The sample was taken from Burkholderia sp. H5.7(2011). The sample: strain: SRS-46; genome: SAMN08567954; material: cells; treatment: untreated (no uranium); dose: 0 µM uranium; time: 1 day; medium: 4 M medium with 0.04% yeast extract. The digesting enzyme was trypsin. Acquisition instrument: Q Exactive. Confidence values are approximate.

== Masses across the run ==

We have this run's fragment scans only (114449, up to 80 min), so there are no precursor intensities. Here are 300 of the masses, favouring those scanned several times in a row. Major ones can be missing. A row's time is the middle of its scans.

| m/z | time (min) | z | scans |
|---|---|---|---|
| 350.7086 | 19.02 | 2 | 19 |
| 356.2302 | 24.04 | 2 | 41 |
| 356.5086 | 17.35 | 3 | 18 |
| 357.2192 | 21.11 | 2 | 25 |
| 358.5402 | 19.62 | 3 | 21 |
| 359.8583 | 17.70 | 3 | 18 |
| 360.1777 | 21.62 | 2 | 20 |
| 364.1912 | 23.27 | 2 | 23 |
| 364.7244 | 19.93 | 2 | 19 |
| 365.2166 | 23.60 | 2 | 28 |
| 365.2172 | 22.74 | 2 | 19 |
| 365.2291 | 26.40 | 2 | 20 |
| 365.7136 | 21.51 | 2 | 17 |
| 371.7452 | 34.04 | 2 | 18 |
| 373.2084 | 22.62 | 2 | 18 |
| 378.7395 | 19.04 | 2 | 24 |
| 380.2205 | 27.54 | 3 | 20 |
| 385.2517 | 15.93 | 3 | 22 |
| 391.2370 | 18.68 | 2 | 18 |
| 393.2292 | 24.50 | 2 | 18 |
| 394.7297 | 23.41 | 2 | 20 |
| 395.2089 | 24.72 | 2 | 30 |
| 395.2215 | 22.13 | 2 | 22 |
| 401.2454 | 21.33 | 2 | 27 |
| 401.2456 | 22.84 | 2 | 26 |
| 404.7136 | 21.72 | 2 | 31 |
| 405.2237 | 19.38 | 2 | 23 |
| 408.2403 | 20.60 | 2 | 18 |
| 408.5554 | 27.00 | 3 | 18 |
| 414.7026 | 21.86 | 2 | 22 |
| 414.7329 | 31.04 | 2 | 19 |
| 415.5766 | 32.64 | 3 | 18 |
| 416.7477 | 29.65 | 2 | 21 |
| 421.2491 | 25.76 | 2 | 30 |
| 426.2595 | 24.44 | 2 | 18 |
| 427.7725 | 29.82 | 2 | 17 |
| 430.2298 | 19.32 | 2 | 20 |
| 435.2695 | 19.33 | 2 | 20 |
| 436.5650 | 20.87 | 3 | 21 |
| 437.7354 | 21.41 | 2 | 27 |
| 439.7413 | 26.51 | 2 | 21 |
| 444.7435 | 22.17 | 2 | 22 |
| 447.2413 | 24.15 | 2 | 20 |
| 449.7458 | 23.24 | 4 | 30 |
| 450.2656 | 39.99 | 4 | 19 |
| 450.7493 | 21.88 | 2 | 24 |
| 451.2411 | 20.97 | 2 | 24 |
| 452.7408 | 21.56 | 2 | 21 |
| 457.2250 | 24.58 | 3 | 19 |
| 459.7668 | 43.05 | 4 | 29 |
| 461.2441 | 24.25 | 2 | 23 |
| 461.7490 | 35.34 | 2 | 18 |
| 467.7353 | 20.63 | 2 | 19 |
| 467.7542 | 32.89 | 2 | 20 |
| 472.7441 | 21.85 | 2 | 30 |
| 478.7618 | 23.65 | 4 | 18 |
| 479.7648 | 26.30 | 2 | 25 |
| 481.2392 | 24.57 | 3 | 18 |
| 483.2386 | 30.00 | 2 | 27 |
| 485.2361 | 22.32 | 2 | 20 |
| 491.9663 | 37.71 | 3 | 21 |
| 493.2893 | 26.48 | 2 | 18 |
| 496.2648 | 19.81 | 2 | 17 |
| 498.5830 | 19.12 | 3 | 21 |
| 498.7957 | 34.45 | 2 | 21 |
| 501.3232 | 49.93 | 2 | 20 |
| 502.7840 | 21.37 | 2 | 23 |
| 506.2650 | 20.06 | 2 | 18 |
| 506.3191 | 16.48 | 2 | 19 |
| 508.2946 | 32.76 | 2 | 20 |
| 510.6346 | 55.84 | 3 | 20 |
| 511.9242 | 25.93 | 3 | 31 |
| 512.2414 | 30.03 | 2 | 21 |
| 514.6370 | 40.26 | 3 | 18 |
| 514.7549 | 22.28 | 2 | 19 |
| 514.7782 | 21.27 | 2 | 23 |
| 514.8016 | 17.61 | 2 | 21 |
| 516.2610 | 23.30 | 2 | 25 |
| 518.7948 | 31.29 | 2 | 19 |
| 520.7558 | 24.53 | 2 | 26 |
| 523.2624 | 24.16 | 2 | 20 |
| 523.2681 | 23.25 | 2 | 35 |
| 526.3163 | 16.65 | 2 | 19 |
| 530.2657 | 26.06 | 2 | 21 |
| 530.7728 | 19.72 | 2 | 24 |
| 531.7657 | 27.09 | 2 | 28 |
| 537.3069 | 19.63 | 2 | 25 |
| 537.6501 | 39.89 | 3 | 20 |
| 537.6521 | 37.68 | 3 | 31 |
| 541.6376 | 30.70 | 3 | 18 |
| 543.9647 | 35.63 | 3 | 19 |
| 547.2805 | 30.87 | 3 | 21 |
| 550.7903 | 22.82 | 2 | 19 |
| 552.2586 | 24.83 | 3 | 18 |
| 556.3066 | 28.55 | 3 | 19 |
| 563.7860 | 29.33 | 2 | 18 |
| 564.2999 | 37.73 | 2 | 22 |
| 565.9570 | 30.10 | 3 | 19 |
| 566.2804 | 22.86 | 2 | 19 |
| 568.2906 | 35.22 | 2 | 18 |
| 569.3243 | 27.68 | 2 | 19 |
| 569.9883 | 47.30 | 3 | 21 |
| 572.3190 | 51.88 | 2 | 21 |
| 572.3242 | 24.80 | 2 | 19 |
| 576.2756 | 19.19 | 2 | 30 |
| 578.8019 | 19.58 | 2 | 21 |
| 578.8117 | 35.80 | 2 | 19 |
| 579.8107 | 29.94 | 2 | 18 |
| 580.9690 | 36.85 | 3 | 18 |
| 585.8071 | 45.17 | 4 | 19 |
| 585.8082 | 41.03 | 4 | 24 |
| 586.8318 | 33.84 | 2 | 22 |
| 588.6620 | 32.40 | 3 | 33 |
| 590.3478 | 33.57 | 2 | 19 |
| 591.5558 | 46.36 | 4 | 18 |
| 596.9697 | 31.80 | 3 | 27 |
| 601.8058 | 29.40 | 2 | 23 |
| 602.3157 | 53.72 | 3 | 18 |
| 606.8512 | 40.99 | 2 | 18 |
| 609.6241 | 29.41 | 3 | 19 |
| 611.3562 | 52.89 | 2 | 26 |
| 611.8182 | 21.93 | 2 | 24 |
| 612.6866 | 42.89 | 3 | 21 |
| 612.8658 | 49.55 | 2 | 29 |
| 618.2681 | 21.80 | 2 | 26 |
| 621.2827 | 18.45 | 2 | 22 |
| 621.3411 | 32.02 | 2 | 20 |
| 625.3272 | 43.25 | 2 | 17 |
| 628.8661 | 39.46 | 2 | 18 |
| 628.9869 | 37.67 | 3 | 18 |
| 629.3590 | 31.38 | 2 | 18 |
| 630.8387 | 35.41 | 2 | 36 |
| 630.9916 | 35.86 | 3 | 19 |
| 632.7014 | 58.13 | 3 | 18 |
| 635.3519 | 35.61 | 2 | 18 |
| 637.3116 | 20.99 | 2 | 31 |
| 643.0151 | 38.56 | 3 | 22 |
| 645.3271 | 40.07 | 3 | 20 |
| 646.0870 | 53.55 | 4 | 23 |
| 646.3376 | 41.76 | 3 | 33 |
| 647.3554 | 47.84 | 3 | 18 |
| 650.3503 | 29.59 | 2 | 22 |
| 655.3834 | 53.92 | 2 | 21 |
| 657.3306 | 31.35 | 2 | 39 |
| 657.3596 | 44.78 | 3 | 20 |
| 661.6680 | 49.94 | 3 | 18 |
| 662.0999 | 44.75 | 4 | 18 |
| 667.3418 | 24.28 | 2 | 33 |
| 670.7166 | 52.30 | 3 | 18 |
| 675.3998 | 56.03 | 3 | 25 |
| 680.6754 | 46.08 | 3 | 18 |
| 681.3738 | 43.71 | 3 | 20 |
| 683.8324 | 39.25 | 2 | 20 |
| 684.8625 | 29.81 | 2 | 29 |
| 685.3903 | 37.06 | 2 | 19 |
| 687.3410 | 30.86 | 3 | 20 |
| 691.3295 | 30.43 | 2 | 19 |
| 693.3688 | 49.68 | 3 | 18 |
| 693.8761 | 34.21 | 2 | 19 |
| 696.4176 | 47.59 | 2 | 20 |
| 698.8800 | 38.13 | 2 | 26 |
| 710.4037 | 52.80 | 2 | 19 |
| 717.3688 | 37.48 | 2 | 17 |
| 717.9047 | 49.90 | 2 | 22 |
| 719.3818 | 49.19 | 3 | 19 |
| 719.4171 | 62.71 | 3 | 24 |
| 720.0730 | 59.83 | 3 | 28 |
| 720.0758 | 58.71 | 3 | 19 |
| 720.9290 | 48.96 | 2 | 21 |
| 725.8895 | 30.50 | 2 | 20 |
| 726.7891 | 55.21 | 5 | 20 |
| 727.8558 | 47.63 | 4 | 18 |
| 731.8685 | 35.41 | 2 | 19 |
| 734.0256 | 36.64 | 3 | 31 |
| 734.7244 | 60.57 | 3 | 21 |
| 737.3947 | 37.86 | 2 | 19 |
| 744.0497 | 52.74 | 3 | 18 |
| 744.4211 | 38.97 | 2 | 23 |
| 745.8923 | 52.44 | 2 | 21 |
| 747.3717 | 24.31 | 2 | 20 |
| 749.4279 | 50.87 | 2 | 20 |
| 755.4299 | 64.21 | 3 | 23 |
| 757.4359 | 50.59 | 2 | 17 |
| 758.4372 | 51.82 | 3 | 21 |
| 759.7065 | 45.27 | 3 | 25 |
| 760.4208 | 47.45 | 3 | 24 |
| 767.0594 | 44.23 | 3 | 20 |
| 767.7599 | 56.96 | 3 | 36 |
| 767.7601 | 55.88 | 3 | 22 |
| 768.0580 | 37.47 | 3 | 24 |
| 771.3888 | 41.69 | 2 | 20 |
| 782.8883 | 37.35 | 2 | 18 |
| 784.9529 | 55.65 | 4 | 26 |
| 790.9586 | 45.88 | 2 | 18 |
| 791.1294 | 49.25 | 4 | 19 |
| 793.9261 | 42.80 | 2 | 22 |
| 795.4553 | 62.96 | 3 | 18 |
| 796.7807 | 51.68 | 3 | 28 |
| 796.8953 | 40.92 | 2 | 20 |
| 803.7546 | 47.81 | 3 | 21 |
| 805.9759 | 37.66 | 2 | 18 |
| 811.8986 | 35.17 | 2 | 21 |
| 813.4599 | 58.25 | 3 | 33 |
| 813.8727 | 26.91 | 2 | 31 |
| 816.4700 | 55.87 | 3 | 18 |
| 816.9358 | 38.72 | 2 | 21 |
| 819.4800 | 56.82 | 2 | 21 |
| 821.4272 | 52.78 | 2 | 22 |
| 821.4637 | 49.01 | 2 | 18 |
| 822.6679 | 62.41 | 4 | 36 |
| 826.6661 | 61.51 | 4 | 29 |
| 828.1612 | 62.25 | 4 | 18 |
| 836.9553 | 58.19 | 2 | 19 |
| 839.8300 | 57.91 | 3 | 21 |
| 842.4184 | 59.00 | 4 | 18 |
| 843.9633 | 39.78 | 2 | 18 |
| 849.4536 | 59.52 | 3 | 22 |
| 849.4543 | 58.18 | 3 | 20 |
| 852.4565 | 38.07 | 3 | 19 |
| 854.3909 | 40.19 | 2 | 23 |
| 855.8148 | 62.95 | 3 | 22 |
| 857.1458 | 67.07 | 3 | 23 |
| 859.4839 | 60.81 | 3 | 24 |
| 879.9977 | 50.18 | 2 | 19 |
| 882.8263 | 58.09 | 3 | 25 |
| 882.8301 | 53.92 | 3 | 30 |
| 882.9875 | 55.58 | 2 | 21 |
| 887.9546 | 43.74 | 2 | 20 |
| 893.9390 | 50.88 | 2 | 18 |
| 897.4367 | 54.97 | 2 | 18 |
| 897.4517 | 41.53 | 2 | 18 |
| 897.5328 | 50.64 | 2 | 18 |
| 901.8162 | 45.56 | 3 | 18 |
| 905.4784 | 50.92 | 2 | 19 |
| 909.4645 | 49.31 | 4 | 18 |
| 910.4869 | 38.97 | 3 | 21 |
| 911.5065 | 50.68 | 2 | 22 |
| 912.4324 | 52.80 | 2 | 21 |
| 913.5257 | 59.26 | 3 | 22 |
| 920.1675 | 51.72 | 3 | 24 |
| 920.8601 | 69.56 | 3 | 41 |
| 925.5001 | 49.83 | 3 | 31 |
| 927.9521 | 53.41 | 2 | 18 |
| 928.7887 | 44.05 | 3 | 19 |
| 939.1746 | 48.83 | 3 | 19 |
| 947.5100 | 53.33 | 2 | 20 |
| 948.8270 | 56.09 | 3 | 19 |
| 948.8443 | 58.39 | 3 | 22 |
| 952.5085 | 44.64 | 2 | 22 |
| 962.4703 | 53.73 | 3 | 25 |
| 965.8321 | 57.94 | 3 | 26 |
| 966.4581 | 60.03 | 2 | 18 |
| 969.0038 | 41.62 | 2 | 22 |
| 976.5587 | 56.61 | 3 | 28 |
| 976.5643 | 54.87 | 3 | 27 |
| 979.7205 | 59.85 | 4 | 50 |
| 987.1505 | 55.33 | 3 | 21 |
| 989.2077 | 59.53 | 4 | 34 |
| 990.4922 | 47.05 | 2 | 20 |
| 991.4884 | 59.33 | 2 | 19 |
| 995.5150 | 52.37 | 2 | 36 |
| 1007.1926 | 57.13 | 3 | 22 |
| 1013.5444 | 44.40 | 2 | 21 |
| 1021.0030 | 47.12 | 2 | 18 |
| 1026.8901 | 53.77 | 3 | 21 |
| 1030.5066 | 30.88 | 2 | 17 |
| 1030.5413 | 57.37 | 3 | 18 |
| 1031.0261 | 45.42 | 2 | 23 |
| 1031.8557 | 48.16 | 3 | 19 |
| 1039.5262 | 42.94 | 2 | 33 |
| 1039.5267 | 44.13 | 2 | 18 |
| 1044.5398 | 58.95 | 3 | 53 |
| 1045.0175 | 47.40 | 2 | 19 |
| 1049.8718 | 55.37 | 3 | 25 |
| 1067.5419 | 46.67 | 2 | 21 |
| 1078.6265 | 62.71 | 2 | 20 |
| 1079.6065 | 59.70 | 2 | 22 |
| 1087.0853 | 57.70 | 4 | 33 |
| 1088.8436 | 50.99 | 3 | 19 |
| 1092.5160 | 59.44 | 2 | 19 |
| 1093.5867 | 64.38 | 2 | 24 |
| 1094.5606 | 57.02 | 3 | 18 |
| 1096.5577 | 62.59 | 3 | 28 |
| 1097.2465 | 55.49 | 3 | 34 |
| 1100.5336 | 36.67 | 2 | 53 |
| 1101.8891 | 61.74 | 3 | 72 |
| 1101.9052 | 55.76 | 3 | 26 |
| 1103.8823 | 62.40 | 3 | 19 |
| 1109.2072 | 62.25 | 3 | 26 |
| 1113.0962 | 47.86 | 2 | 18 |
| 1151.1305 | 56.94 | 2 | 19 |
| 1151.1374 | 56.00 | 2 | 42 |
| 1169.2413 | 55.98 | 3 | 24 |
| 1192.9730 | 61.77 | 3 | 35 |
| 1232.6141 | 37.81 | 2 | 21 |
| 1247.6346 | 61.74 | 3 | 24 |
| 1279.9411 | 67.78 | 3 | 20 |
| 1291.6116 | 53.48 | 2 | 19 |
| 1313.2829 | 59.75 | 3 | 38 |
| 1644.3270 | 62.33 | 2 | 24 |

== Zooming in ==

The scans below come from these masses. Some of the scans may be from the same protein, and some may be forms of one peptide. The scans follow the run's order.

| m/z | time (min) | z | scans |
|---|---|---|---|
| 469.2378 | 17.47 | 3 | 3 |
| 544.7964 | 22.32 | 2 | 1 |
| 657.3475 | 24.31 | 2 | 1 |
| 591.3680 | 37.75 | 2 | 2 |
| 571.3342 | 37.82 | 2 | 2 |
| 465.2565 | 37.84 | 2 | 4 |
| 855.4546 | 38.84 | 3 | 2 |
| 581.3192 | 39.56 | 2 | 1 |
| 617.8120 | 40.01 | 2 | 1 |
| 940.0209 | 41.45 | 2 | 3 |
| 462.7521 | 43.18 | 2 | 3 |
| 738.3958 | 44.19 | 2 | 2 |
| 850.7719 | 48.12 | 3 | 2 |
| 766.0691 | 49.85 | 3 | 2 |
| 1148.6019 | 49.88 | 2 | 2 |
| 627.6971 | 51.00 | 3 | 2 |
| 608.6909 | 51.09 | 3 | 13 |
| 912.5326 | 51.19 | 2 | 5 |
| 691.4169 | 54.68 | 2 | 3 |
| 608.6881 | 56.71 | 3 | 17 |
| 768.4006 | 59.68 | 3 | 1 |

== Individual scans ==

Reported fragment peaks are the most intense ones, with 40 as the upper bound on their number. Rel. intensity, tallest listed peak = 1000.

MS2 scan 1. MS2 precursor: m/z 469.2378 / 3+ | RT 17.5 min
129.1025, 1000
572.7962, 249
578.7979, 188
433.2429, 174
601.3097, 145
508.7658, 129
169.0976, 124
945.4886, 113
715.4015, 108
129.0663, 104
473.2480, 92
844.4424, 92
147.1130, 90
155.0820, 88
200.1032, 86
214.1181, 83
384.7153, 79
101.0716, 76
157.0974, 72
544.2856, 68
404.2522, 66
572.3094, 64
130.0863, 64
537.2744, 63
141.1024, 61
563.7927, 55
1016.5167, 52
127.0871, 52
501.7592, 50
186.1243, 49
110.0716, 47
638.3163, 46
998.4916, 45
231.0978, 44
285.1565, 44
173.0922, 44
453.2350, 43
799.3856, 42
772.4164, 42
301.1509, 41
Interpretation: not identified

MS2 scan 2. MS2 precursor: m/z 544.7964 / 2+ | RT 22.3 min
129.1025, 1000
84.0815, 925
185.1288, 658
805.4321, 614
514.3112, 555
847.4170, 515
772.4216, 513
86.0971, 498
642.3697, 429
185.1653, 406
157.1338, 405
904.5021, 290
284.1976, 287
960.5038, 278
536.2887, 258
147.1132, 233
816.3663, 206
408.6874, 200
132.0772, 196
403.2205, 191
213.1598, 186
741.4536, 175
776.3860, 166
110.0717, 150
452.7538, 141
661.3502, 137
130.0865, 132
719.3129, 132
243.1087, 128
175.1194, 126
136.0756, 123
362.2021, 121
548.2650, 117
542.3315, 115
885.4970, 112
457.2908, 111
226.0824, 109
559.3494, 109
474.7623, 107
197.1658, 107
Interpretation: KLADIADNTK
Match confidence: fairly high
Alternatives: -
Fragment assignments:
147.1132 y1+
362.2021 y3+
548.2650 y5+
661.3502 y6+
776.3860 y7+
847.4170 y8+
960.5038 y9+
129.1025 y1-H2O+
130.0865 y1-NH3+
536.2887 precursor-NH3++
84.0815 Imm-K-NH3
86.0971 Imm-L/I

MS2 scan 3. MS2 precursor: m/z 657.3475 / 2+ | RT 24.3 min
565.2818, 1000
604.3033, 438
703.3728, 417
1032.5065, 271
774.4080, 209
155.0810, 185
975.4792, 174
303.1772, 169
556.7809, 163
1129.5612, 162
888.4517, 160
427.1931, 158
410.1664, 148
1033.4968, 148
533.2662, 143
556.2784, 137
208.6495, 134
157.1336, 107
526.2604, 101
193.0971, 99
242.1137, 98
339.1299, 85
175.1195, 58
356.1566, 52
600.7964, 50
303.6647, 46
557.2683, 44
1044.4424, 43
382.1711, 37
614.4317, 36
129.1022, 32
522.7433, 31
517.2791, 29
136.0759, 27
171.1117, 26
Interpretation: LAPGSNAVATEQR
Match confidence: high
Alternatives: -
Fragment assignments:
175.1195 y1+
303.1772 y2+
533.2662 y4+
604.3033 y5+
703.3728 y6+
774.4080 y7+
888.4517 y8+
975.4792 y9+
1032.5065 y10+
1129.5612 y11+
565.2818 y11++
600.7964 y12++
556.2784 y11-H2O++
157.1336 a2+
155.0810 internal-PG
171.1117 internal-AV
242.1137 internal-PGS
356.1566 internal-PGSN
427.1931 internal-PGSNA
526.2604 internal-PGSNAV
556.7809 y11-H2O++ isotope

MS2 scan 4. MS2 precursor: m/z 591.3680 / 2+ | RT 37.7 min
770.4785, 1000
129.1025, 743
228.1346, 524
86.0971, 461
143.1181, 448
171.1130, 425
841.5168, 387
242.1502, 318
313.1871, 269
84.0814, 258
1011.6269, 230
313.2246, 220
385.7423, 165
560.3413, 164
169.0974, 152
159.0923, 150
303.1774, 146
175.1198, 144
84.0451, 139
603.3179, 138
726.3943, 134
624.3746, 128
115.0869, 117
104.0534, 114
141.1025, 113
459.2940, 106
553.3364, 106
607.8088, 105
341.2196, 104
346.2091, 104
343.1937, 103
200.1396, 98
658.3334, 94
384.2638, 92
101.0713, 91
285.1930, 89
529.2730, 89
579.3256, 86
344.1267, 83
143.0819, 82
Interpretation: VAGLAPLTLQAK
Match confidence: high
Alternatives: -
Fragment assignments:
346.2091 y3+
459.2940 y4+
560.3413 y5+
770.4785 y7+
385.7423 y7++
841.5168 y8+
1011.6269 y10+
171.1130 b2+
228.1346 b3+
341.2196 b4+
129.1025 y1-H2O+
143.1181 a2+
200.1396 a3+
313.2246 a4+
141.1025 internal-AP-CO
169.0974 internal-AP
242.1502 internal-LQ
313.1871 internal-LQA
553.3364 internal-PLTLQ
624.3746 internal-PLTLQA
84.0451 Imm-Q-NH3
84.0814 Imm-K-NH3
86.0971 Imm-L/I
101.0713 Imm-Q

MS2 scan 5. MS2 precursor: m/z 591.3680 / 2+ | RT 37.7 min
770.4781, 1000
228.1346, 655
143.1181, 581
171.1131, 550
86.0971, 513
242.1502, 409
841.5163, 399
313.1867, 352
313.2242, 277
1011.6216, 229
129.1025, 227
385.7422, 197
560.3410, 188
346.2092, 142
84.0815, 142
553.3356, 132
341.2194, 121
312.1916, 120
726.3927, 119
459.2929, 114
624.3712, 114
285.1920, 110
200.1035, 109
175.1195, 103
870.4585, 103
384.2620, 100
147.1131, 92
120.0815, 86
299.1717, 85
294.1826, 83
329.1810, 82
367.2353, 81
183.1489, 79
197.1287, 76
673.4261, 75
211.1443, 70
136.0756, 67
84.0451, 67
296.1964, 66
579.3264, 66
The same precursor as scan 4 and at about the same time. Recurring here: scan 4's b4+, y3+, y4+, y5+, y7+, y7++, y8+ and y10+.
Interpretation: VAGLAPLTLQAK
Match confidence: high
Alternatives: -
Fragment assignments:
147.1131 y1+
346.2092 y3+
459.2929 y4+
560.3410 y5+
673.4261 y6+
770.4781 y7+
385.7422 y7++
841.5163 y8+
1011.6216 y10+
171.1131 b2+
228.1346 b3+
341.2194 b4+
129.1025 y1-H2O+
329.1810 y3-NH3+
143.1181 a2+
313.2242 a4+
183.1489 internal-PL-CO
200.1035 internal-QA
211.1443 internal-PL
242.1502 internal-LQ
294.1826 internal-PLT-H2O
312.1916 internal-PLT
313.1867 internal-LQA
553.3356 internal-PLTLQ
624.3712 internal-PLTLQA
84.0451 Imm-Q-NH3
84.0815 Imm-K-NH3
86.0971 Imm-L/I

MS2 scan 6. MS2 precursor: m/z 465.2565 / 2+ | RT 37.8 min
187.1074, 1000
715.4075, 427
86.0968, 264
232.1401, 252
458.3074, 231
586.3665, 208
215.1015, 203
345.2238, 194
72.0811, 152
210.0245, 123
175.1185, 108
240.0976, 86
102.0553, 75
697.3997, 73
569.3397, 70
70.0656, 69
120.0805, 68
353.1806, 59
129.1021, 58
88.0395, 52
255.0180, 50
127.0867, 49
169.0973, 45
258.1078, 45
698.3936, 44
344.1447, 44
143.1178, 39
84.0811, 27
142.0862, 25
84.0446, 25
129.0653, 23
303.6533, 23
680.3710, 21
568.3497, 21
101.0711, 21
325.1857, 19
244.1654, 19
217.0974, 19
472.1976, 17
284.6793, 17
Interpretation: VDEQIVAR
Match confidence: high
Alternatives: -
Fragment assignments:
175.1185 y1+
345.2238 y3+
458.3074 y4+
586.3665 y5+
715.4075 y6+
215.1015 b2+
344.1447 b3+
472.1976 b4+
569.3397 y5-NH3+
697.3997 y6-H2O+
187.1074 a2+
240.0976 internal-EQ-H2O
258.1078 internal-EQ
72.0811 Imm-V
84.0446 Imm-E-H2O
86.0968 Imm-L/I
88.0395 Imm-D
101.0711 Imm-Q
102.0553 Imm-E

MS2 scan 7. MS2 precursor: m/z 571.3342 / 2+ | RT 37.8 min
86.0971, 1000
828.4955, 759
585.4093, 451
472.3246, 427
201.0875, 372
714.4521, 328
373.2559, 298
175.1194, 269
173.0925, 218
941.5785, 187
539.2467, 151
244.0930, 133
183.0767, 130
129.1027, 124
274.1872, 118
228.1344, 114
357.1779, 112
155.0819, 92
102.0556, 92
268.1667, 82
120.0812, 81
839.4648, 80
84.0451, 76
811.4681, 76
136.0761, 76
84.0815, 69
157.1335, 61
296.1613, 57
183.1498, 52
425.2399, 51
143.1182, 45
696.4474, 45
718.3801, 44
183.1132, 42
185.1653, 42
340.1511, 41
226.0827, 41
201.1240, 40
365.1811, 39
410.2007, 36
Interpretation: EAINELVVVR
Match confidence: high
Alternatives: -
Fragment assignments:
175.1194 y1+
274.1872 y2+
373.2559 y3+
472.3246 y4+
585.4093 y5+
714.4521 y6+
828.4955 y7+
941.5785 y8+
201.0875 b2+
696.4474 y6-H2O+
811.4681 y7-NH3+
183.0767 b2-H2O+
296.1613 b3-H2O+
410.2007 b4-H2O+
539.2467 b5-H2O+
102.0556 a1+
173.0925 a2+
226.0827 internal-NE-H2O
228.1344 internal-IN
244.0930 internal-NE
357.1779 internal-INE
84.0451 Imm-E-H2O
86.0971 Imm-L/I

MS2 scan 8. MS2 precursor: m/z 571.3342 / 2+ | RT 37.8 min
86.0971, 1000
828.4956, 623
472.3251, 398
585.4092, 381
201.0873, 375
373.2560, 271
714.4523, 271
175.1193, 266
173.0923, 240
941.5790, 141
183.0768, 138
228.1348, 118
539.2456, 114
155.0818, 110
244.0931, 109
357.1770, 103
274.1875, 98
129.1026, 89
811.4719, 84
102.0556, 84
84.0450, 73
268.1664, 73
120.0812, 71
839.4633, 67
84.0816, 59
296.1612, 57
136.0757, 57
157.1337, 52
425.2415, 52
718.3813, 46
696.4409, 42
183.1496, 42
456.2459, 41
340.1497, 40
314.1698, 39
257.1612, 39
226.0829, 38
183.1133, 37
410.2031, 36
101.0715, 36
Same precursor as scan 7 and at about the same time. Recurring here: scan 7's y1+, y2+, y3+, y4+, y5+, y6+, y7+ and y8+.
Interpretation: EAINELVVVR
Match confidence: high
Alternatives: -
Fragment assignments:
175.1193 y1+
274.1875 y2+
373.2560 y3+
472.3251 y4+
585.4092 y5+
714.4523 y6+
828.4956 y7+
941.5790 y8+
201.0873 b2+
314.1698 b3+
257.1612 y2-NH3+
696.4409 y6-H2O+
811.4719 y7-NH3+
183.0768 b2-H2O+
296.1612 b3-H2O+
410.2031 b4-H2O+
539.2456 b5-H2O+
102.0556 a1+
173.0923 a2+
226.0829 internal-NE-H2O
228.1348 internal-IN
244.0931 internal-NE
357.1770 internal-INE
456.2459 internal-NELV
84.0450 Imm-E-H2O
86.0971 Imm-L/I

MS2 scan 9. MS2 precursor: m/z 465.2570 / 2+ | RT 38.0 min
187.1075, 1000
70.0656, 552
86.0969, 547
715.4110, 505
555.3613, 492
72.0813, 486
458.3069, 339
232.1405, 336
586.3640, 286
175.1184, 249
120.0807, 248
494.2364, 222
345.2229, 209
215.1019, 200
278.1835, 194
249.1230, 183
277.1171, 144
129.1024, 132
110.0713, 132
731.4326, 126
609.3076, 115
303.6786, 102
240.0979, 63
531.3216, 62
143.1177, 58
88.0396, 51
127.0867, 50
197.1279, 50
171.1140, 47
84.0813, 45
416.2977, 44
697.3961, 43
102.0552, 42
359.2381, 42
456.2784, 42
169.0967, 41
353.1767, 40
Same precursor as scan 6 and at about the same time. The peaks in common include scan 6's b2+, y1+, y3+, y4+, y5+ and y6+.
Interpretation: VDEQIVAR
Match confidence: high
Alternatives: -
Fragment assignments:
175.1184 y1+
345.2229 y3+
458.3069 y4+
586.3640 y5+
715.4110 y6+
215.1019 b2+
697.3961 y6-H2O+
187.1075 a2+
143.1177 internal-VA-CO
171.1140 internal-VA
72.0813 Imm-V
86.0969 Imm-L/I
88.0396 Imm-D
102.0552 Imm-E

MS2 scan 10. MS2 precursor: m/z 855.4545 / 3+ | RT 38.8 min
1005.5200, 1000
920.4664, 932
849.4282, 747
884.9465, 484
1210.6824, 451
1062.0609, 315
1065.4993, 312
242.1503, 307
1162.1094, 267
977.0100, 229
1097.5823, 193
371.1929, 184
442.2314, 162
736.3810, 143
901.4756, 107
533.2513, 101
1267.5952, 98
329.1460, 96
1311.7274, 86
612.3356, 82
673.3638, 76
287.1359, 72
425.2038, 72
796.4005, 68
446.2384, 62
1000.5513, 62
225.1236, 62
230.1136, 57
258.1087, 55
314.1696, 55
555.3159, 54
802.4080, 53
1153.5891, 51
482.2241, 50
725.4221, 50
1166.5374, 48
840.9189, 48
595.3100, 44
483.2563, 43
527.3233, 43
Interpretation: LQEALGIAAPEGSAPIVSREEAAER
Match confidence: low
Alternatives: LQEALGLAAPEGSAPIVSREEAAER [low]
Fragment assignments for the leading candidate:
446.2384 y4+
736.3810 y14++
849.4282 y16++
884.9465 y17++
920.4664 y18++
977.0100 y19++
1005.5200 y20++
1062.0609 y21++
1097.5823 y22++
1162.1094 y23++
242.1503 b2+
371.1929 b3+
442.2314 b4+
555.3159 b5+
612.3356 b6+
725.4221 b7+
287.1359 y2-NH3+
840.9189 y16-NH3++
1153.5891 y23-NH3++
225.1236 b2-NH3+
425.2038 b4-NH3+
595.3100 b6-NH3+
527.3233 a5+
258.1087 internal-QE
314.1696 internal-EAL
329.1460 internal-QEA
Probably co-isolated: TQGLTPLVVEPAASATR/2 at m/z 855.98, with b2+ 230.1136, y7+ 673.3638, y8+ 802.4080, y9+ 901.4756, y10+ 1000.5513, y12+ 1210.6824, y13+ 1311.7274

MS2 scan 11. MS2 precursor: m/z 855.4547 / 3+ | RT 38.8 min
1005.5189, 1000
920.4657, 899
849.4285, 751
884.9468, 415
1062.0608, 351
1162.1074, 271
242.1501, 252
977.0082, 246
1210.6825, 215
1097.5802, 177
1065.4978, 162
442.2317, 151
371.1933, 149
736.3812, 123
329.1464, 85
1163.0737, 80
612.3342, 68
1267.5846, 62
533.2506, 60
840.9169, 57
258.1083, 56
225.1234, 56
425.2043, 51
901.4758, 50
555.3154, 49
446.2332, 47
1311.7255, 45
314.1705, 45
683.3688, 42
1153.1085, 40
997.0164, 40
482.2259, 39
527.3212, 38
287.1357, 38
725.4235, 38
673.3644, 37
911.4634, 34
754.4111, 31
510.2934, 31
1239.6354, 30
Interpretation: LQEALGIAAPEGSAPIVSREEAAER
Match confidence: low
Alternatives: LQEALGLAAPEGSAPIVSREEAAER [low]
Fragment assignments for the leading candidate:
446.2332 y4+
736.3812 y14++
849.4285 y16++
884.9468 y17++
920.4657 y18++
977.0082 y19++
1005.5189 y20++
1062.0608 y21++
1097.5802 y22++
1162.1074 y23++
242.1501 b2+
371.1933 b3+
442.2317 b4+
555.3154 b5+
612.3342 b6+
725.4235 b7+
287.1357 y2-NH3+
1239.6354 y11-NH3+
840.9169 y16-NH3++
911.4634 y18-H2O++
225.1234 b2-NH3+
425.2043 b4-NH3+
527.3212 a5+
258.1083 internal-QE
314.1705 internal-EAL
329.1464 internal-QEA
Probably co-isolated: TQGLTPLVVEPAASATR/2 at m/z 855.98, with y7+ 673.3644, y9+ 901.4758, y12+ 1210.6825, y13+ 1311.7255

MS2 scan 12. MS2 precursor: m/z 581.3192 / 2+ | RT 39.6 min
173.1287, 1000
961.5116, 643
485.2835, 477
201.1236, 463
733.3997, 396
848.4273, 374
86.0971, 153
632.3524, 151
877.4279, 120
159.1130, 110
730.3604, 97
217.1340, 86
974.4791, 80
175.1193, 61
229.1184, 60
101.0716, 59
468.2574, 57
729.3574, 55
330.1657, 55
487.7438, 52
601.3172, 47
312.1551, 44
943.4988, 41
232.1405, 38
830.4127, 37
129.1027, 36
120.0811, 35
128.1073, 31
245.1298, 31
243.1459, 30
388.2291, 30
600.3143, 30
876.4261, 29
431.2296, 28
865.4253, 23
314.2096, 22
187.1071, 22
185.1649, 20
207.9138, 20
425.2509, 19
Interpretation: TVLESFPGVGR
Match confidence: high
Alternatives: -
Fragment assignments:
175.1193 y1+
232.1405 y2+
388.2291 y4+
485.2835 y5+
243.1459 y5++
632.3524 y6+
848.4273 y8+
961.5116 y9+
201.1236 b2+
314.2096 b3+
468.2574 y5-NH3+
830.4127 y8-H2O+
943.4988 y9-H2O+
173.1287 a2+
217.1340 internal-FP-CO
245.1298 internal-FP
312.1551 internal-LES-H2O
330.1657 internal-LES
86.0971 Imm-L/I
120.0811 Imm-F

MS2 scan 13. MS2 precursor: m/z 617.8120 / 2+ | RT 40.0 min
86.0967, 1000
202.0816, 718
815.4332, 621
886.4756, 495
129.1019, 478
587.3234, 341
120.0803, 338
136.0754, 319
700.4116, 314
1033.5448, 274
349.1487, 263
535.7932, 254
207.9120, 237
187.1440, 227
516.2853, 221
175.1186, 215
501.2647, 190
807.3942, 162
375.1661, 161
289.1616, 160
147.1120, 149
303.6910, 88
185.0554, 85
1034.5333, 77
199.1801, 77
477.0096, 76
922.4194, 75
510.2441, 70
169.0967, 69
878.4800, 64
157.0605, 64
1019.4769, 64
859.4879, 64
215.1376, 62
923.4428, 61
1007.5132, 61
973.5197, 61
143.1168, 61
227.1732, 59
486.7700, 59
Interpretation: SNFADLANIGGR
Match confidence: low
Alternatives: SNFADIANIGGR [low]
Fragment assignments for the leading candidate:
175.1186 y1+
289.1616 y3+
516.2853 y5+
587.3234 y6+
700.4116 y7+
815.4332 y8+
886.4756 y9+
1033.5448 y10+
202.0816 b2+
349.1487 b3+
185.0554 b2-NH3+
86.0967 Imm-L/I
120.0803 Imm-F

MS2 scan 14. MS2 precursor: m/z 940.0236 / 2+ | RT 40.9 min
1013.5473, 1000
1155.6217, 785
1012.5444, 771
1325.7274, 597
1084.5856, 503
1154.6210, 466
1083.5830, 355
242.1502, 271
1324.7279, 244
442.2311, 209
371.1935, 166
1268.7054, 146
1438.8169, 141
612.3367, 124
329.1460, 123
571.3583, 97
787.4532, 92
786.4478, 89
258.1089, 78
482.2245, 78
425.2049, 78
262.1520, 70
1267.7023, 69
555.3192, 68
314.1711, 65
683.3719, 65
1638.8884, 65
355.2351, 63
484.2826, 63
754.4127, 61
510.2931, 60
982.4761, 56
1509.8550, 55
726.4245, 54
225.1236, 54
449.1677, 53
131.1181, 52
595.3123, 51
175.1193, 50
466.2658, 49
Interpretation: LQEALGIAAPEGSAPIVSR
Match confidence: low
Alternatives: LQEALGLAAPEGSAPIVSR [low]
Fragment assignments for the leading candidate:
175.1193 y1+
262.1520 y2+
571.3583 y5+
786.4478 y8+
1012.5444 y10+
1083.5830 y11+
1154.6210 y12+
1267.7023 y13+
1324.7279 y14+
242.1502 b2+
371.1935 b3+
442.2311 b4+
555.3192 b5+
612.3367 b6+
225.1236 b2-NH3+
425.2049 b4-NH3+
595.3123 b6-NH3+
258.1089 internal-QE
314.1711 internal-EAL
329.1460 internal-QEA
355.2351 internal-ALGI

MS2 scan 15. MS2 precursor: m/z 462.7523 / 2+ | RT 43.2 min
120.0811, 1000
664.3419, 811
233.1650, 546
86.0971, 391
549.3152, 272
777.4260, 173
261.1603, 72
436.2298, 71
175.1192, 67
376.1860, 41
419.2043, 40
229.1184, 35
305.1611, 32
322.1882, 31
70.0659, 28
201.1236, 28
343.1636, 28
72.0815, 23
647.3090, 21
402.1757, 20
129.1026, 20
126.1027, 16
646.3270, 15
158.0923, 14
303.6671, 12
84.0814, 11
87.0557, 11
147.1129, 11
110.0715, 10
Interpretation: FLDLNFR
Match confidence: high
Alternatives: -
Fragment assignments:
175.1192 y1+
322.1882 y2+
436.2298 y3+
549.3152 y4+
664.3419 y5+
777.4260 y6+
261.1603 b2+
376.1860 b3+
158.0923 y1-NH3+
305.1611 y2-NH3+
419.2043 y3-NH3+
646.3270 y5-H2O+
647.3090 y5-NH3+
233.1650 a2+
201.1236 internal-LD-CO
229.1184 internal-LD
343.1636 internal-DLN
86.0971 Imm-L/I
87.0557 Imm-N
120.0811 Imm-F

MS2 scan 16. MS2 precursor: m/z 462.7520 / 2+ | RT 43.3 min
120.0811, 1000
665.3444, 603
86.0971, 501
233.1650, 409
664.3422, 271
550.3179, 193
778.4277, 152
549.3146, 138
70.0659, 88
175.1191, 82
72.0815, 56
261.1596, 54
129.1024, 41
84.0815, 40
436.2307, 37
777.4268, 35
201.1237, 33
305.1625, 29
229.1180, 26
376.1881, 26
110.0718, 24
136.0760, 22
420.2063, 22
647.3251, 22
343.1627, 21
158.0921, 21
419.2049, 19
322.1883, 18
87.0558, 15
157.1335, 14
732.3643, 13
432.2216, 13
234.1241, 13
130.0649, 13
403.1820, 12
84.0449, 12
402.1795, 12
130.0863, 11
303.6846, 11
Same precursor as scan 15 and at about the same time. Recurring here: that scan's b2+, b3+, y1+, y2+, y3+, y4+, y5+ and y6+.
Interpretation: FLDLNFR
Match confidence: high
Alternatives: -
Fragment assignments:
175.1191 y1+
322.1883 y2+
436.2307 y3+
549.3146 y4+
664.3422 y5+
777.4268 y6+
261.1596 b2+
376.1881 b3+
158.0921 y1-NH3+
305.1625 y2-NH3+
419.2049 y3-NH3+
233.1650 a2+
201.1237 internal-LD-CO
229.1180 internal-LD
343.1627 internal-DLN
86.0971 Imm-L/I
87.0558 Imm-N
120.0811 Imm-F

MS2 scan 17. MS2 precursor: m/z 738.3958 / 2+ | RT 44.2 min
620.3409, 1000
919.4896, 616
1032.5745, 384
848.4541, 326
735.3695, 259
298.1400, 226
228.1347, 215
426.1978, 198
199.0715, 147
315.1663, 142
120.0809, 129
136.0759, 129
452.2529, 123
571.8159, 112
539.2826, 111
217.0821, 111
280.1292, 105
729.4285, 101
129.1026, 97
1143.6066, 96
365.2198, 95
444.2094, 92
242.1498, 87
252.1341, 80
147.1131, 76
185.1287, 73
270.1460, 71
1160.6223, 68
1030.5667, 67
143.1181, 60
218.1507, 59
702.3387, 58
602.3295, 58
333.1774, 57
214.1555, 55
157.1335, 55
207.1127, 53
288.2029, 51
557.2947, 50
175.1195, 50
Interpretation: ESVQLALDPASFAK
Match confidence: high
Alternatives: -
Fragment assignments:
147.1131 y1+
218.1507 y2+
365.2198 y3+
452.2529 y4+
620.3409 y6+
735.3695 y7+
848.4541 y8+
919.4896 y9+
1032.5745 y10+
217.0821 b2+
444.2094 b4+
557.2947 b5+
129.1026 y1-H2O+
602.3295 y6-H2O+
1143.6066 y11-NH3+
571.8159 y11-H2O++
199.0715 b2-H2O+
298.1400 b3-H2O+
426.1978 b4-H2O+
539.2826 b5-H2O+
157.1335 internal-LA-CO
185.1287 internal-LA
214.1555 internal-QL-CO
228.1347 internal-VQ
242.1498 internal-QL
315.1663 internal-SVQ
120.0809 Imm-F

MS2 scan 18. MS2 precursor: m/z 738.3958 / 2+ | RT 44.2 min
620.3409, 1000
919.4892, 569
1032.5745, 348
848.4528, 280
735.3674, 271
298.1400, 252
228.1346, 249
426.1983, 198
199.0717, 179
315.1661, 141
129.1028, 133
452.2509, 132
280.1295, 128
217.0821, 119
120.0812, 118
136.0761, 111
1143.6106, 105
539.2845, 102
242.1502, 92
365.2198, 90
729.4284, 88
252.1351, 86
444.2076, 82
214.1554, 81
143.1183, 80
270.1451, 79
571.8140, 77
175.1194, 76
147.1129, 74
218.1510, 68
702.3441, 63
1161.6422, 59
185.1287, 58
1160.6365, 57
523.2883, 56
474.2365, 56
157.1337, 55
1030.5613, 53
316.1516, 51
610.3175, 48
The same precursor as scan 17 and at about the same time. Shared peaks include scan 17's y2+, y3+, y4+, y6+, y7+, y8+, y9+ and y10+.
Interpretation: ESVQLALDPASFAK
Match confidence: high
Alternatives: -
Fragment assignments:
147.1129 y1+
218.1510 y2+
365.2198 y3+
452.2509 y4+
523.2883 y5+
620.3409 y6+
735.3674 y7+
848.4528 y8+
919.4892 y9+
1032.5745 y10+
1160.6365 y11+
217.0821 b2+
316.1516 b3+
444.2076 b4+
129.1028 y1-H2O+
1143.6106 y11-NH3+
571.8140 y11-H2O++
199.0717 b2-H2O+
298.1400 b3-H2O+
426.1983 b4-H2O+
539.2845 b5-H2O+
610.3175 b6-H2O+
157.1337 internal-LA-CO
185.1287 internal-LA
214.1554 internal-QL-CO
228.1346 internal-VQ
242.1502 internal-QL
315.1661 internal-SVQ
474.2365 internal-PASFA
120.0812 Imm-F
1161.6422 y11+ isotope

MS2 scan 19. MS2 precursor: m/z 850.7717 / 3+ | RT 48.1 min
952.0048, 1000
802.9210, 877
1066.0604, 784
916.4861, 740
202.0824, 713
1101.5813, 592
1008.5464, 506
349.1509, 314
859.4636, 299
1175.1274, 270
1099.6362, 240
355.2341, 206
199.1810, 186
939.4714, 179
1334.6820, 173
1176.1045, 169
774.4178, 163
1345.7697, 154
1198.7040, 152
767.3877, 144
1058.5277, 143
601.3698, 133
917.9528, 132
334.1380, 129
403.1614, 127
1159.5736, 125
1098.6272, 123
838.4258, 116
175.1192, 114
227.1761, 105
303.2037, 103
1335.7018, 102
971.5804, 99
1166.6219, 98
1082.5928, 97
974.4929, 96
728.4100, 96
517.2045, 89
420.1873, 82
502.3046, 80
Interpretation: SNFADLANIGGRPAGAVTAAC(+71.04)FLSR
Match confidence: very low
Alternatives: SNFADIANIGGRPAGAVTAAC(+71.04)FLSR [very low]
Fragment assignments for the leading candidate:
175.1192 y1+
767.3877 y6+
838.4258 y7+
939.4714 y8+
1334.6820 y13+
774.4178 y15++
802.9210 y16++
859.4636 y17++
916.4861 y18++
952.0048 y19++
1008.5464 y20++
1066.0604 y21++
1101.5813 y22++
202.0824 b2+
349.1509 b3+
420.1873 b4+
403.1614 b4-NH3+
517.2045 b5-H2O+
334.1380 internal-FAD

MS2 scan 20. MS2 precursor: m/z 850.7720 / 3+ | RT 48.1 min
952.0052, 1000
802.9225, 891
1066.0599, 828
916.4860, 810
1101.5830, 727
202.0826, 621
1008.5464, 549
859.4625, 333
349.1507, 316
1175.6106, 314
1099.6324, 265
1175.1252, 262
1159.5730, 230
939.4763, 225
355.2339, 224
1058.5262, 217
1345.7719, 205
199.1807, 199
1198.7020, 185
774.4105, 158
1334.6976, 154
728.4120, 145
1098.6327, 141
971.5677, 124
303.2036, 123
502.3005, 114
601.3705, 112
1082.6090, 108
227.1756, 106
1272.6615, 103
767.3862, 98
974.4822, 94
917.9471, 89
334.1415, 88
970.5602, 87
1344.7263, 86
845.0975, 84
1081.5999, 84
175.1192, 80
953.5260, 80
Interpretation: SNFADLANIGGRPAGAVTAAC(+71.04)FLSR
Match confidence: very low
Alternatives: SNFADIANIGGRPAGAVTAAC(+71.04)FLSR [very low]
Fragment assignments for the leading candidate:
175.1192 y1+
767.3862 y6+
939.4763 y8+
1334.6976 y13+
774.4105 y15++
802.9225 y16++
859.4625 y17++
916.4860 y18++
952.0052 y19++
1008.5464 y20++
1066.0599 y21++
1101.5830 y22++
202.0826 b2+
349.1507 b3+
845.0975 precursor-NH3+++
334.1415 internal-FAD

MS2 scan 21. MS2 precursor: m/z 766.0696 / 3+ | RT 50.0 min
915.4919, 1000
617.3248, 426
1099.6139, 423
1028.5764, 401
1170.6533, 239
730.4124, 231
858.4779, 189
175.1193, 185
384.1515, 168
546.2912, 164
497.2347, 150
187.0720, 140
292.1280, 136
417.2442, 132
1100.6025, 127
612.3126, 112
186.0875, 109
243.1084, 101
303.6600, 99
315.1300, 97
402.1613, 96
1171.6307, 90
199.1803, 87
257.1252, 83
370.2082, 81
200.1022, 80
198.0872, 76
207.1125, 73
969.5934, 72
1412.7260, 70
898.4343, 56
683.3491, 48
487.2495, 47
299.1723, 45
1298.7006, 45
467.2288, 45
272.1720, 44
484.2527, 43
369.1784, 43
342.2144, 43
Interpretation: none found

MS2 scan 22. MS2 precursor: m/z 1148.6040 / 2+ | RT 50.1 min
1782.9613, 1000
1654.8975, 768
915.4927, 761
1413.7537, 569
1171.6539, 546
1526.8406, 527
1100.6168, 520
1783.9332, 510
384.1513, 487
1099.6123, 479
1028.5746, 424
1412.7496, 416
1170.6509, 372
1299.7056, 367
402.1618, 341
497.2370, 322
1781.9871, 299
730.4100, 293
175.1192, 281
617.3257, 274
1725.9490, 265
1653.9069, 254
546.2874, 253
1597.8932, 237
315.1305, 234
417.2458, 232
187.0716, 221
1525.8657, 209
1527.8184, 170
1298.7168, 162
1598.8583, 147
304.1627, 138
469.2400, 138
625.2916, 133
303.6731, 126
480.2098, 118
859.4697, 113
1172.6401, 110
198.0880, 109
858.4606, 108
Interpretation: no peptide assigned

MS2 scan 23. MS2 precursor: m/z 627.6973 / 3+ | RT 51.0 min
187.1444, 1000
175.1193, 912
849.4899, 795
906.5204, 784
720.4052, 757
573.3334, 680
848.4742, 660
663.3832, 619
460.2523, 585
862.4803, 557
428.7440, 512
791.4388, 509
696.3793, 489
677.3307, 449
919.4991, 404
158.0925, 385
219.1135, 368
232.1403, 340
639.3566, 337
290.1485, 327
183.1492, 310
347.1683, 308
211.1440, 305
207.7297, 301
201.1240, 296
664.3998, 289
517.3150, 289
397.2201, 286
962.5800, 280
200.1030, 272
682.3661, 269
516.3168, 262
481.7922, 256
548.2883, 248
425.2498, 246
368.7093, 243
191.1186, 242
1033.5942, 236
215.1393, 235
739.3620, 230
Interpretation: GATGRPVPLLAQFLID(+57.02)R
Match confidence: medium
Alternatives: -
Fragment assignments:
175.1193 y1+
347.1683 y2+
460.2523 y3+
573.3334 y4+
720.4052 y5+
848.4742 y6+
919.4991 y7+
639.3566 b7+
368.7093 b8++
849.4899 b9+
425.2498 b9++
962.5800 b10+
481.7922 b10++
517.3150 b11++
158.0925 y1-NH3+
183.1492 internal-PL-CO
200.1030 internal-AQ
211.1440 internal-PL

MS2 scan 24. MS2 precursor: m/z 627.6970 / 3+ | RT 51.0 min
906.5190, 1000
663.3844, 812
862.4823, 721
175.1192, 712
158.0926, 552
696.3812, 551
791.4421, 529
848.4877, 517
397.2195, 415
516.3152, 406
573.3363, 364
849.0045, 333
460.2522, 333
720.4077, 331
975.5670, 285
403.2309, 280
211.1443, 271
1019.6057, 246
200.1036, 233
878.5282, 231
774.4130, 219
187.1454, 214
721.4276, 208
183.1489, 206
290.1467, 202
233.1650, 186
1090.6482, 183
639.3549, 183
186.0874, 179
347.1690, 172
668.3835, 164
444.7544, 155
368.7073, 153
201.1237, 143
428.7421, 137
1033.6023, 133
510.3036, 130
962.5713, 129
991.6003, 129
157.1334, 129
Interpretation: (+57.02)-GATGRPVPLLAQFLIDR
Match confidence: medium
Alternatives: -
Fragment assignments:
175.1192 y1+
290.1467 y2+
403.2309 y3+
516.3152 y4+
663.3844 y5+
791.4421 y6+
862.4823 y7+
975.5670 y8+
186.0874 b2+
696.3812 b7+
397.2195 b8++
906.5190 b9+
1019.6057 b10+
510.3036 b10++
1090.6482 b11+
774.4130 y6-NH3+
444.7544 b9-H2O++
158.0926 a2+
668.3835 a7+
878.5282 a9+
183.1489 internal-PL-CO
200.1036 internal-AQ
211.1443 internal-PL

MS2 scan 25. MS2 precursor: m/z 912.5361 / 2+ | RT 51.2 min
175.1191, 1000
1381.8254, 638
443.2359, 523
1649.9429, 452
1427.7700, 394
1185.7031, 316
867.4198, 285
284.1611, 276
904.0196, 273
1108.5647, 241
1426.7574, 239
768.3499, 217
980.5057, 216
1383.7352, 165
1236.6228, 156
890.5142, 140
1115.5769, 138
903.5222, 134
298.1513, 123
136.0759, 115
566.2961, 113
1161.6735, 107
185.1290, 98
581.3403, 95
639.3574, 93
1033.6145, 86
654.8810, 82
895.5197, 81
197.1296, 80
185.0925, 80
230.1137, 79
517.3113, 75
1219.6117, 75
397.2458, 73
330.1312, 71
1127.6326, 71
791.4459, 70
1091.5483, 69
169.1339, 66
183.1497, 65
Interpretation: GATGRPVPLLAQFLIDR
Match confidence: fairly high
Alternatives: -
Fragment assignments:
175.1191 y1+
791.4459 y6+
1185.7031 y10+
1381.8254 y12+
230.1137 b3+
443.2359 b5+
639.3574 b7+
1033.6145 b11+
517.3113 b11++
1161.6735 b12+
581.3403 b12++
654.8810 b13++
1649.9429 b16+
903.5222 precursor-H2O++
904.0196 precursor-NH3++
169.1339 internal-PV-CO
185.1290 internal-LA
197.1296 internal-PV

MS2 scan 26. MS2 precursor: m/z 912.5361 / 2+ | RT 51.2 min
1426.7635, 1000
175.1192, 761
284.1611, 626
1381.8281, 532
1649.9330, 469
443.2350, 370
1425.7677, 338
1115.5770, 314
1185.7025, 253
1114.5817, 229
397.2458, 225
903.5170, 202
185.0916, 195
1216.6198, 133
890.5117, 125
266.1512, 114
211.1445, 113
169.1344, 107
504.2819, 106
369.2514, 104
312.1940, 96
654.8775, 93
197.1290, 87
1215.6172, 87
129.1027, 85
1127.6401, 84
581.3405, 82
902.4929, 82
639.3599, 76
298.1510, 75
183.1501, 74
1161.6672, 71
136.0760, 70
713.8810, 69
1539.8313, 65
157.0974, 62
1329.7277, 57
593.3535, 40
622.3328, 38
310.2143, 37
The same precursor as scan 25 and at about the same time. Shared peaks include that scan's b7+, b12+, b12++, b13++, b16+, y1+, y10+ and y12+.
Interpretation: GATGRPVPLLAQFLIDR
Match confidence: fairly high
Alternatives: -
Fragment assignments:
175.1192 y1+
1185.7025 y10+
593.3535 y10++
1381.8281 y12+
443.2350 b5+
639.3599 b7+
1161.6672 b12+
581.3405 b12++
654.8775 b13++
1649.9330 b16+
622.3328 b7-NH3+
903.5170 precursor-H2O++
310.2143 internal-VPL
Probably co-isolated: SPVLPITPDAIVDETVR/2 at m/z 911.50, with b2+ 185.0916, b3+ 284.1611, b4+ 397.2458, y4+ 504.2819, y8+ 902.4929, y10+ 1114.5817, y11+ 1215.6172, y13+ 1425.7677

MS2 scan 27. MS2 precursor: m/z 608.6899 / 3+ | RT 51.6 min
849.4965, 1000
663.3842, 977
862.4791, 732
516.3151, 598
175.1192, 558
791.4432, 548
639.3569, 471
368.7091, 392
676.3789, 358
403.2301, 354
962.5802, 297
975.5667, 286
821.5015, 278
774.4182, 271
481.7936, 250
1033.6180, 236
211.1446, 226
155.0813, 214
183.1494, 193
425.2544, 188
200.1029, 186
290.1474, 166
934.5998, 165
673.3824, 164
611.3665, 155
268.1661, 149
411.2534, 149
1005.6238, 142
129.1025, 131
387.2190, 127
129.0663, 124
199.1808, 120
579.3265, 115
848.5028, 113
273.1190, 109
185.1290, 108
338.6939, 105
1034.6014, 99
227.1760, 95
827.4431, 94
The same neutral mass as scan 25, in a different charge state and at about the same time. Shared peaks include scan 25's b7+, b11+, y1+ and y6+.
Interpretation: GATGRPVPLLAQFLIDR
Match confidence: high
Alternatives: -
Fragment assignments:
175.1192 y1+
290.1474 y2+
403.2301 y3+
516.3151 y4+
663.3842 y5+
791.4432 y6+
862.4791 y7+
975.5667 y8+
848.5028 y15++
129.0663 b2+
639.3569 b7+
368.7091 b8++
849.4965 b9+
425.2544 b9++
962.5802 b10+
481.7936 b10++
1033.6180 b11+
273.1190 y2-NH3+
774.4182 y6-NH3+
387.2190 y6-H2O++
611.3665 a7+
821.5015 a9+
1005.6238 a11+
183.1494 internal-PL-CO
185.1290 internal-LA
199.1808 internal-LL-CO
200.1029 internal-AQ
211.1446 internal-PL
227.1760 internal-LL

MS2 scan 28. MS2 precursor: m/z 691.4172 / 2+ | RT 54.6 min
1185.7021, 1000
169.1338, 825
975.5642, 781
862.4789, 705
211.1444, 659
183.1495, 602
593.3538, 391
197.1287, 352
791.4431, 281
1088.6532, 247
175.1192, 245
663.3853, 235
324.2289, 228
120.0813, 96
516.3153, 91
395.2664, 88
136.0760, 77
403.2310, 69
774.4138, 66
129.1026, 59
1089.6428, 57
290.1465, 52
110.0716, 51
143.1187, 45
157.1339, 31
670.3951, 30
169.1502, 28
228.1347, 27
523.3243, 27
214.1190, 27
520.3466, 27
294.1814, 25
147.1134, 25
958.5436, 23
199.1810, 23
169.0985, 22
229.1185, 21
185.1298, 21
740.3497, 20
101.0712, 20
Compared with scan 27, the neutral mass is about 442.23 Da lighter. Shared peaks include that scan's y1+, y2+, y3+, y4+, y5+, y6+, y7+ and y8+. Moved by the same mass: scan 27's b7+ to 197.1287 (b2+ here), b10+ to 520.3466 (b5+ here).
Interpretation: PVPLLAQFLIDR
Match confidence: high
Alternatives: -
Fragment assignments:
175.1192 y1+
290.1465 y2+
403.2310 y3+
516.3153 y4+
663.3853 y5+
791.4431 y6+
862.4789 y7+
975.5642 y8+
1088.6532 y9+
1185.7021 y10+
593.3538 y10++
197.1287 b2+
294.1814 b3+
520.3466 b5+
774.4138 y6-NH3+
958.5436 y8-NH3+
169.1338 a2+
157.1339 internal-LA-CO
183.1495 internal-PL-CO
185.1298 internal-LA
211.1444 internal-PL
229.1185 internal-ID
324.2289 internal-PLL
395.2664 internal-PLLA
523.3243 internal-PLLAQ
670.3951 internal-PLLAQF
101.0712 Imm-Q
120.0813 Imm-F

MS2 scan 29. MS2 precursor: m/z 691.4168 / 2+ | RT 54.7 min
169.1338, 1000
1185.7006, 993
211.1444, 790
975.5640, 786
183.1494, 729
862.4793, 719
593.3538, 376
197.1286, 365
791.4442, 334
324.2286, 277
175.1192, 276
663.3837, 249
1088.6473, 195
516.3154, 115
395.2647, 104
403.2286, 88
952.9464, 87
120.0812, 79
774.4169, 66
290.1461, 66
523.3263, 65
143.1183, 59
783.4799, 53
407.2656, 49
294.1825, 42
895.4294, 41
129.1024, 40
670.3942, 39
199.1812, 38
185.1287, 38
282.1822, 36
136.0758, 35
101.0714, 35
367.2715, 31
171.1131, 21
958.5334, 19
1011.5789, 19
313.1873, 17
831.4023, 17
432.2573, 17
Same precursor as scan 28 and at about the same time. Shared peaks include that scan's y4+, y5+, y6+, y7+, y8+, y9+, y10+ and y10++.
Interpretation: PVPLLAQFLIDR
Match confidence: high
Alternatives: -
Fragment assignments:
175.1192 y1+
290.1461 y2+
403.2286 y3+
516.3154 y4+
663.3837 y5+
791.4442 y6+
862.4793 y7+
975.5640 y8+
1088.6473 y9+
1185.7006 y10+
593.3538 y10++
197.1286 b2+
294.1825 b3+
407.2656 b4+
774.4169 y6-NH3+
958.5334 y8-NH3+
169.1338 a2+
183.1494 internal-PL-CO
185.1287 internal-LA
211.1444 internal-PL
313.1873 internal-LAQ
324.2286 internal-PLL
395.2647 internal-PLLA
523.3263 internal-PLLAQ
670.3942 internal-PLLAQF
101.0714 Imm-Q
120.0812 Imm-F

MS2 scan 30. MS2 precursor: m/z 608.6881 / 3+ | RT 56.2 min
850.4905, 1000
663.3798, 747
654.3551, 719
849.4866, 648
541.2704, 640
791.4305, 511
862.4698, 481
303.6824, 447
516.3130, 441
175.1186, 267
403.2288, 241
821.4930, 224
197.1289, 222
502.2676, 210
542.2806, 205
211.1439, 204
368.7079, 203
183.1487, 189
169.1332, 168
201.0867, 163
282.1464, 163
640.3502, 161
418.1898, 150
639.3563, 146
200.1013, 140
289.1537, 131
Same precursor as scan 27, but 5 min later. Recurring here: that scan's b7+, b8++, b9+, y1+, y3+, y4+, y5+ and y7+.
Interpretation: GATGRPVPLLAQFLIDR
Match confidence: high
Alternatives: -
Fragment assignments:
175.1186 y1+
403.2288 y3+
516.3130 y4+
663.3798 y5+
862.4698 y7+
639.3563 b7+
368.7079 b8++
849.4866 b9+
821.4930 a9+
169.1332 internal-PV-CO
183.1487 internal-PL-CO
197.1289 internal-PV
200.1013 internal-AQ
211.1439 internal-PL

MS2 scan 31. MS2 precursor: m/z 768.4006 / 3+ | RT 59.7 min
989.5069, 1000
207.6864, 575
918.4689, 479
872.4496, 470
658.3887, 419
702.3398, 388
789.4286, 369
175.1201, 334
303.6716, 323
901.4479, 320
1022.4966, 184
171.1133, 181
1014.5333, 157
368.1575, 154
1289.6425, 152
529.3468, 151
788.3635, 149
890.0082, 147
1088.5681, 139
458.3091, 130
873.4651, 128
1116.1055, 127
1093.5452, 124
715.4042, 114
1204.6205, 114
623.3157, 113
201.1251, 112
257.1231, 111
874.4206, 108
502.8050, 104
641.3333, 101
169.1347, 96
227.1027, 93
Interpretation: EGAQLAAM(+15.99)LLSNVAEMEAIVAR
Match confidence: high
Alternatives: -
Fragment assignments:
175.1201 y1+
458.3091 y4+
529.3468 y5+
658.3887 y6+
789.4286 y7+
918.4689 y8+
989.5069 y9+
1088.5681 y10+
1289.6425 y12+
641.3333 b7+
788.3635 b8+
901.4479 b9+
1014.5333 b10+
368.1575 b4-H2O+
623.3157 b7-H2O+
171.1133 internal-VA
201.1251 internal-LS
257.1231 internal-GAQ

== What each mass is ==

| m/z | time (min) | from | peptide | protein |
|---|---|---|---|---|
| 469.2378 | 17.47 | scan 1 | not assigned | - |
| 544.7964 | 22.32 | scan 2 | KLADIADNTK | hutH |
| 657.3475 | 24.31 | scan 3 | LAPGSNAVATEQR | Efflux pump membrane transporter (A0A1R1J615) |
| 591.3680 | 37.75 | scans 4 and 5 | VAGLAPLTLQAK | hutH |
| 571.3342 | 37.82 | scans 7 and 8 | EAINELVVVR | YicC family protein (A0A102JU14) |
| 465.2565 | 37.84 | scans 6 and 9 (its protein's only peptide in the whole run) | VDEQIVAR | Esterase (A0AB73G5V9) (rests on one peptide) |
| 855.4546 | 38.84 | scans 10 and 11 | LQEALGIAAPEGSAPIVSREEAAER (I or L uncertain) | YicC family protein (A0A102JU14) |
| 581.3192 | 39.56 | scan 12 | TVLESFPGVGR | YicC family protein (A0A102JU14) |
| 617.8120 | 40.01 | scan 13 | SNFADLANIGGR (I or L uncertain) | pepA |
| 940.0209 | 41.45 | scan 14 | LQEALGIAAPEGSAPIVSR (I or L uncertain) | YicC family protein (A0A102JU14) |
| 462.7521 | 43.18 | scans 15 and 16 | FLDLNFR | YicC family protein (A0A102JU14) |
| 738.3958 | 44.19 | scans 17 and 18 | ESVQLALDPASFAK | hutH |
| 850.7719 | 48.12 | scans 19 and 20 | SNFADLANIGGRPAGAVTAAC(+71.04)FLSR (only a guess) | pepA, if the peptide is right |
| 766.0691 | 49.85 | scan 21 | not assigned | - |
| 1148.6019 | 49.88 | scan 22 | not assigned | - |
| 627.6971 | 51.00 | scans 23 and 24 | GATGRPVPLLAQFLID(+57.02)R (uncertain) | pepA, if the peptide is right |
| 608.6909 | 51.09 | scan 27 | GATGRPVPLLAQFLIDR | pepA |
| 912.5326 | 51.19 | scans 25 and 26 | GATGRPVPLLAQFLIDR | pepA |
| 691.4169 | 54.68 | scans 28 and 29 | PVPLLAQFLIDR | pepA |
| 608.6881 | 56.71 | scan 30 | GATGRPVPLLAQFLIDR | pepA |
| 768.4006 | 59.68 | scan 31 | EGAQLAAM(+15.99)LLSNVAEMEAIVAR | YicC family protein (A0A102JU14) |

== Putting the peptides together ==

- Scans 2, 4, 5, 17 and 18: 3 peptides of Histidine ammonia-lyase (hutH, A0AAQ0F8G7, Burkholderia cepacia). These scans cover residues 20-33, 176-187 and 424-433 of its 507 residues.
- Scans 7, 8, 10, 11, 12, 14, 15, 16 and 31: 6 peptides of YicC family protein (BGV66_03520, A0A102JU14, Burkholderia ubonensis). These scans cover residues 37-43, 100-110, 143-152, 155-176 and 196-220 of its 307 residues.
- Scans 13, 25, 26, 27, 28, 29 and 30: 3 peptides of Probable cytosol aminopeptidase (pepA, A0A117WLG6, Burkholderia ubonensis). These scans cover residues 436-447 and 484-500 of its 503 residues. Scans 19, 20, 23 and 24 may belong here too.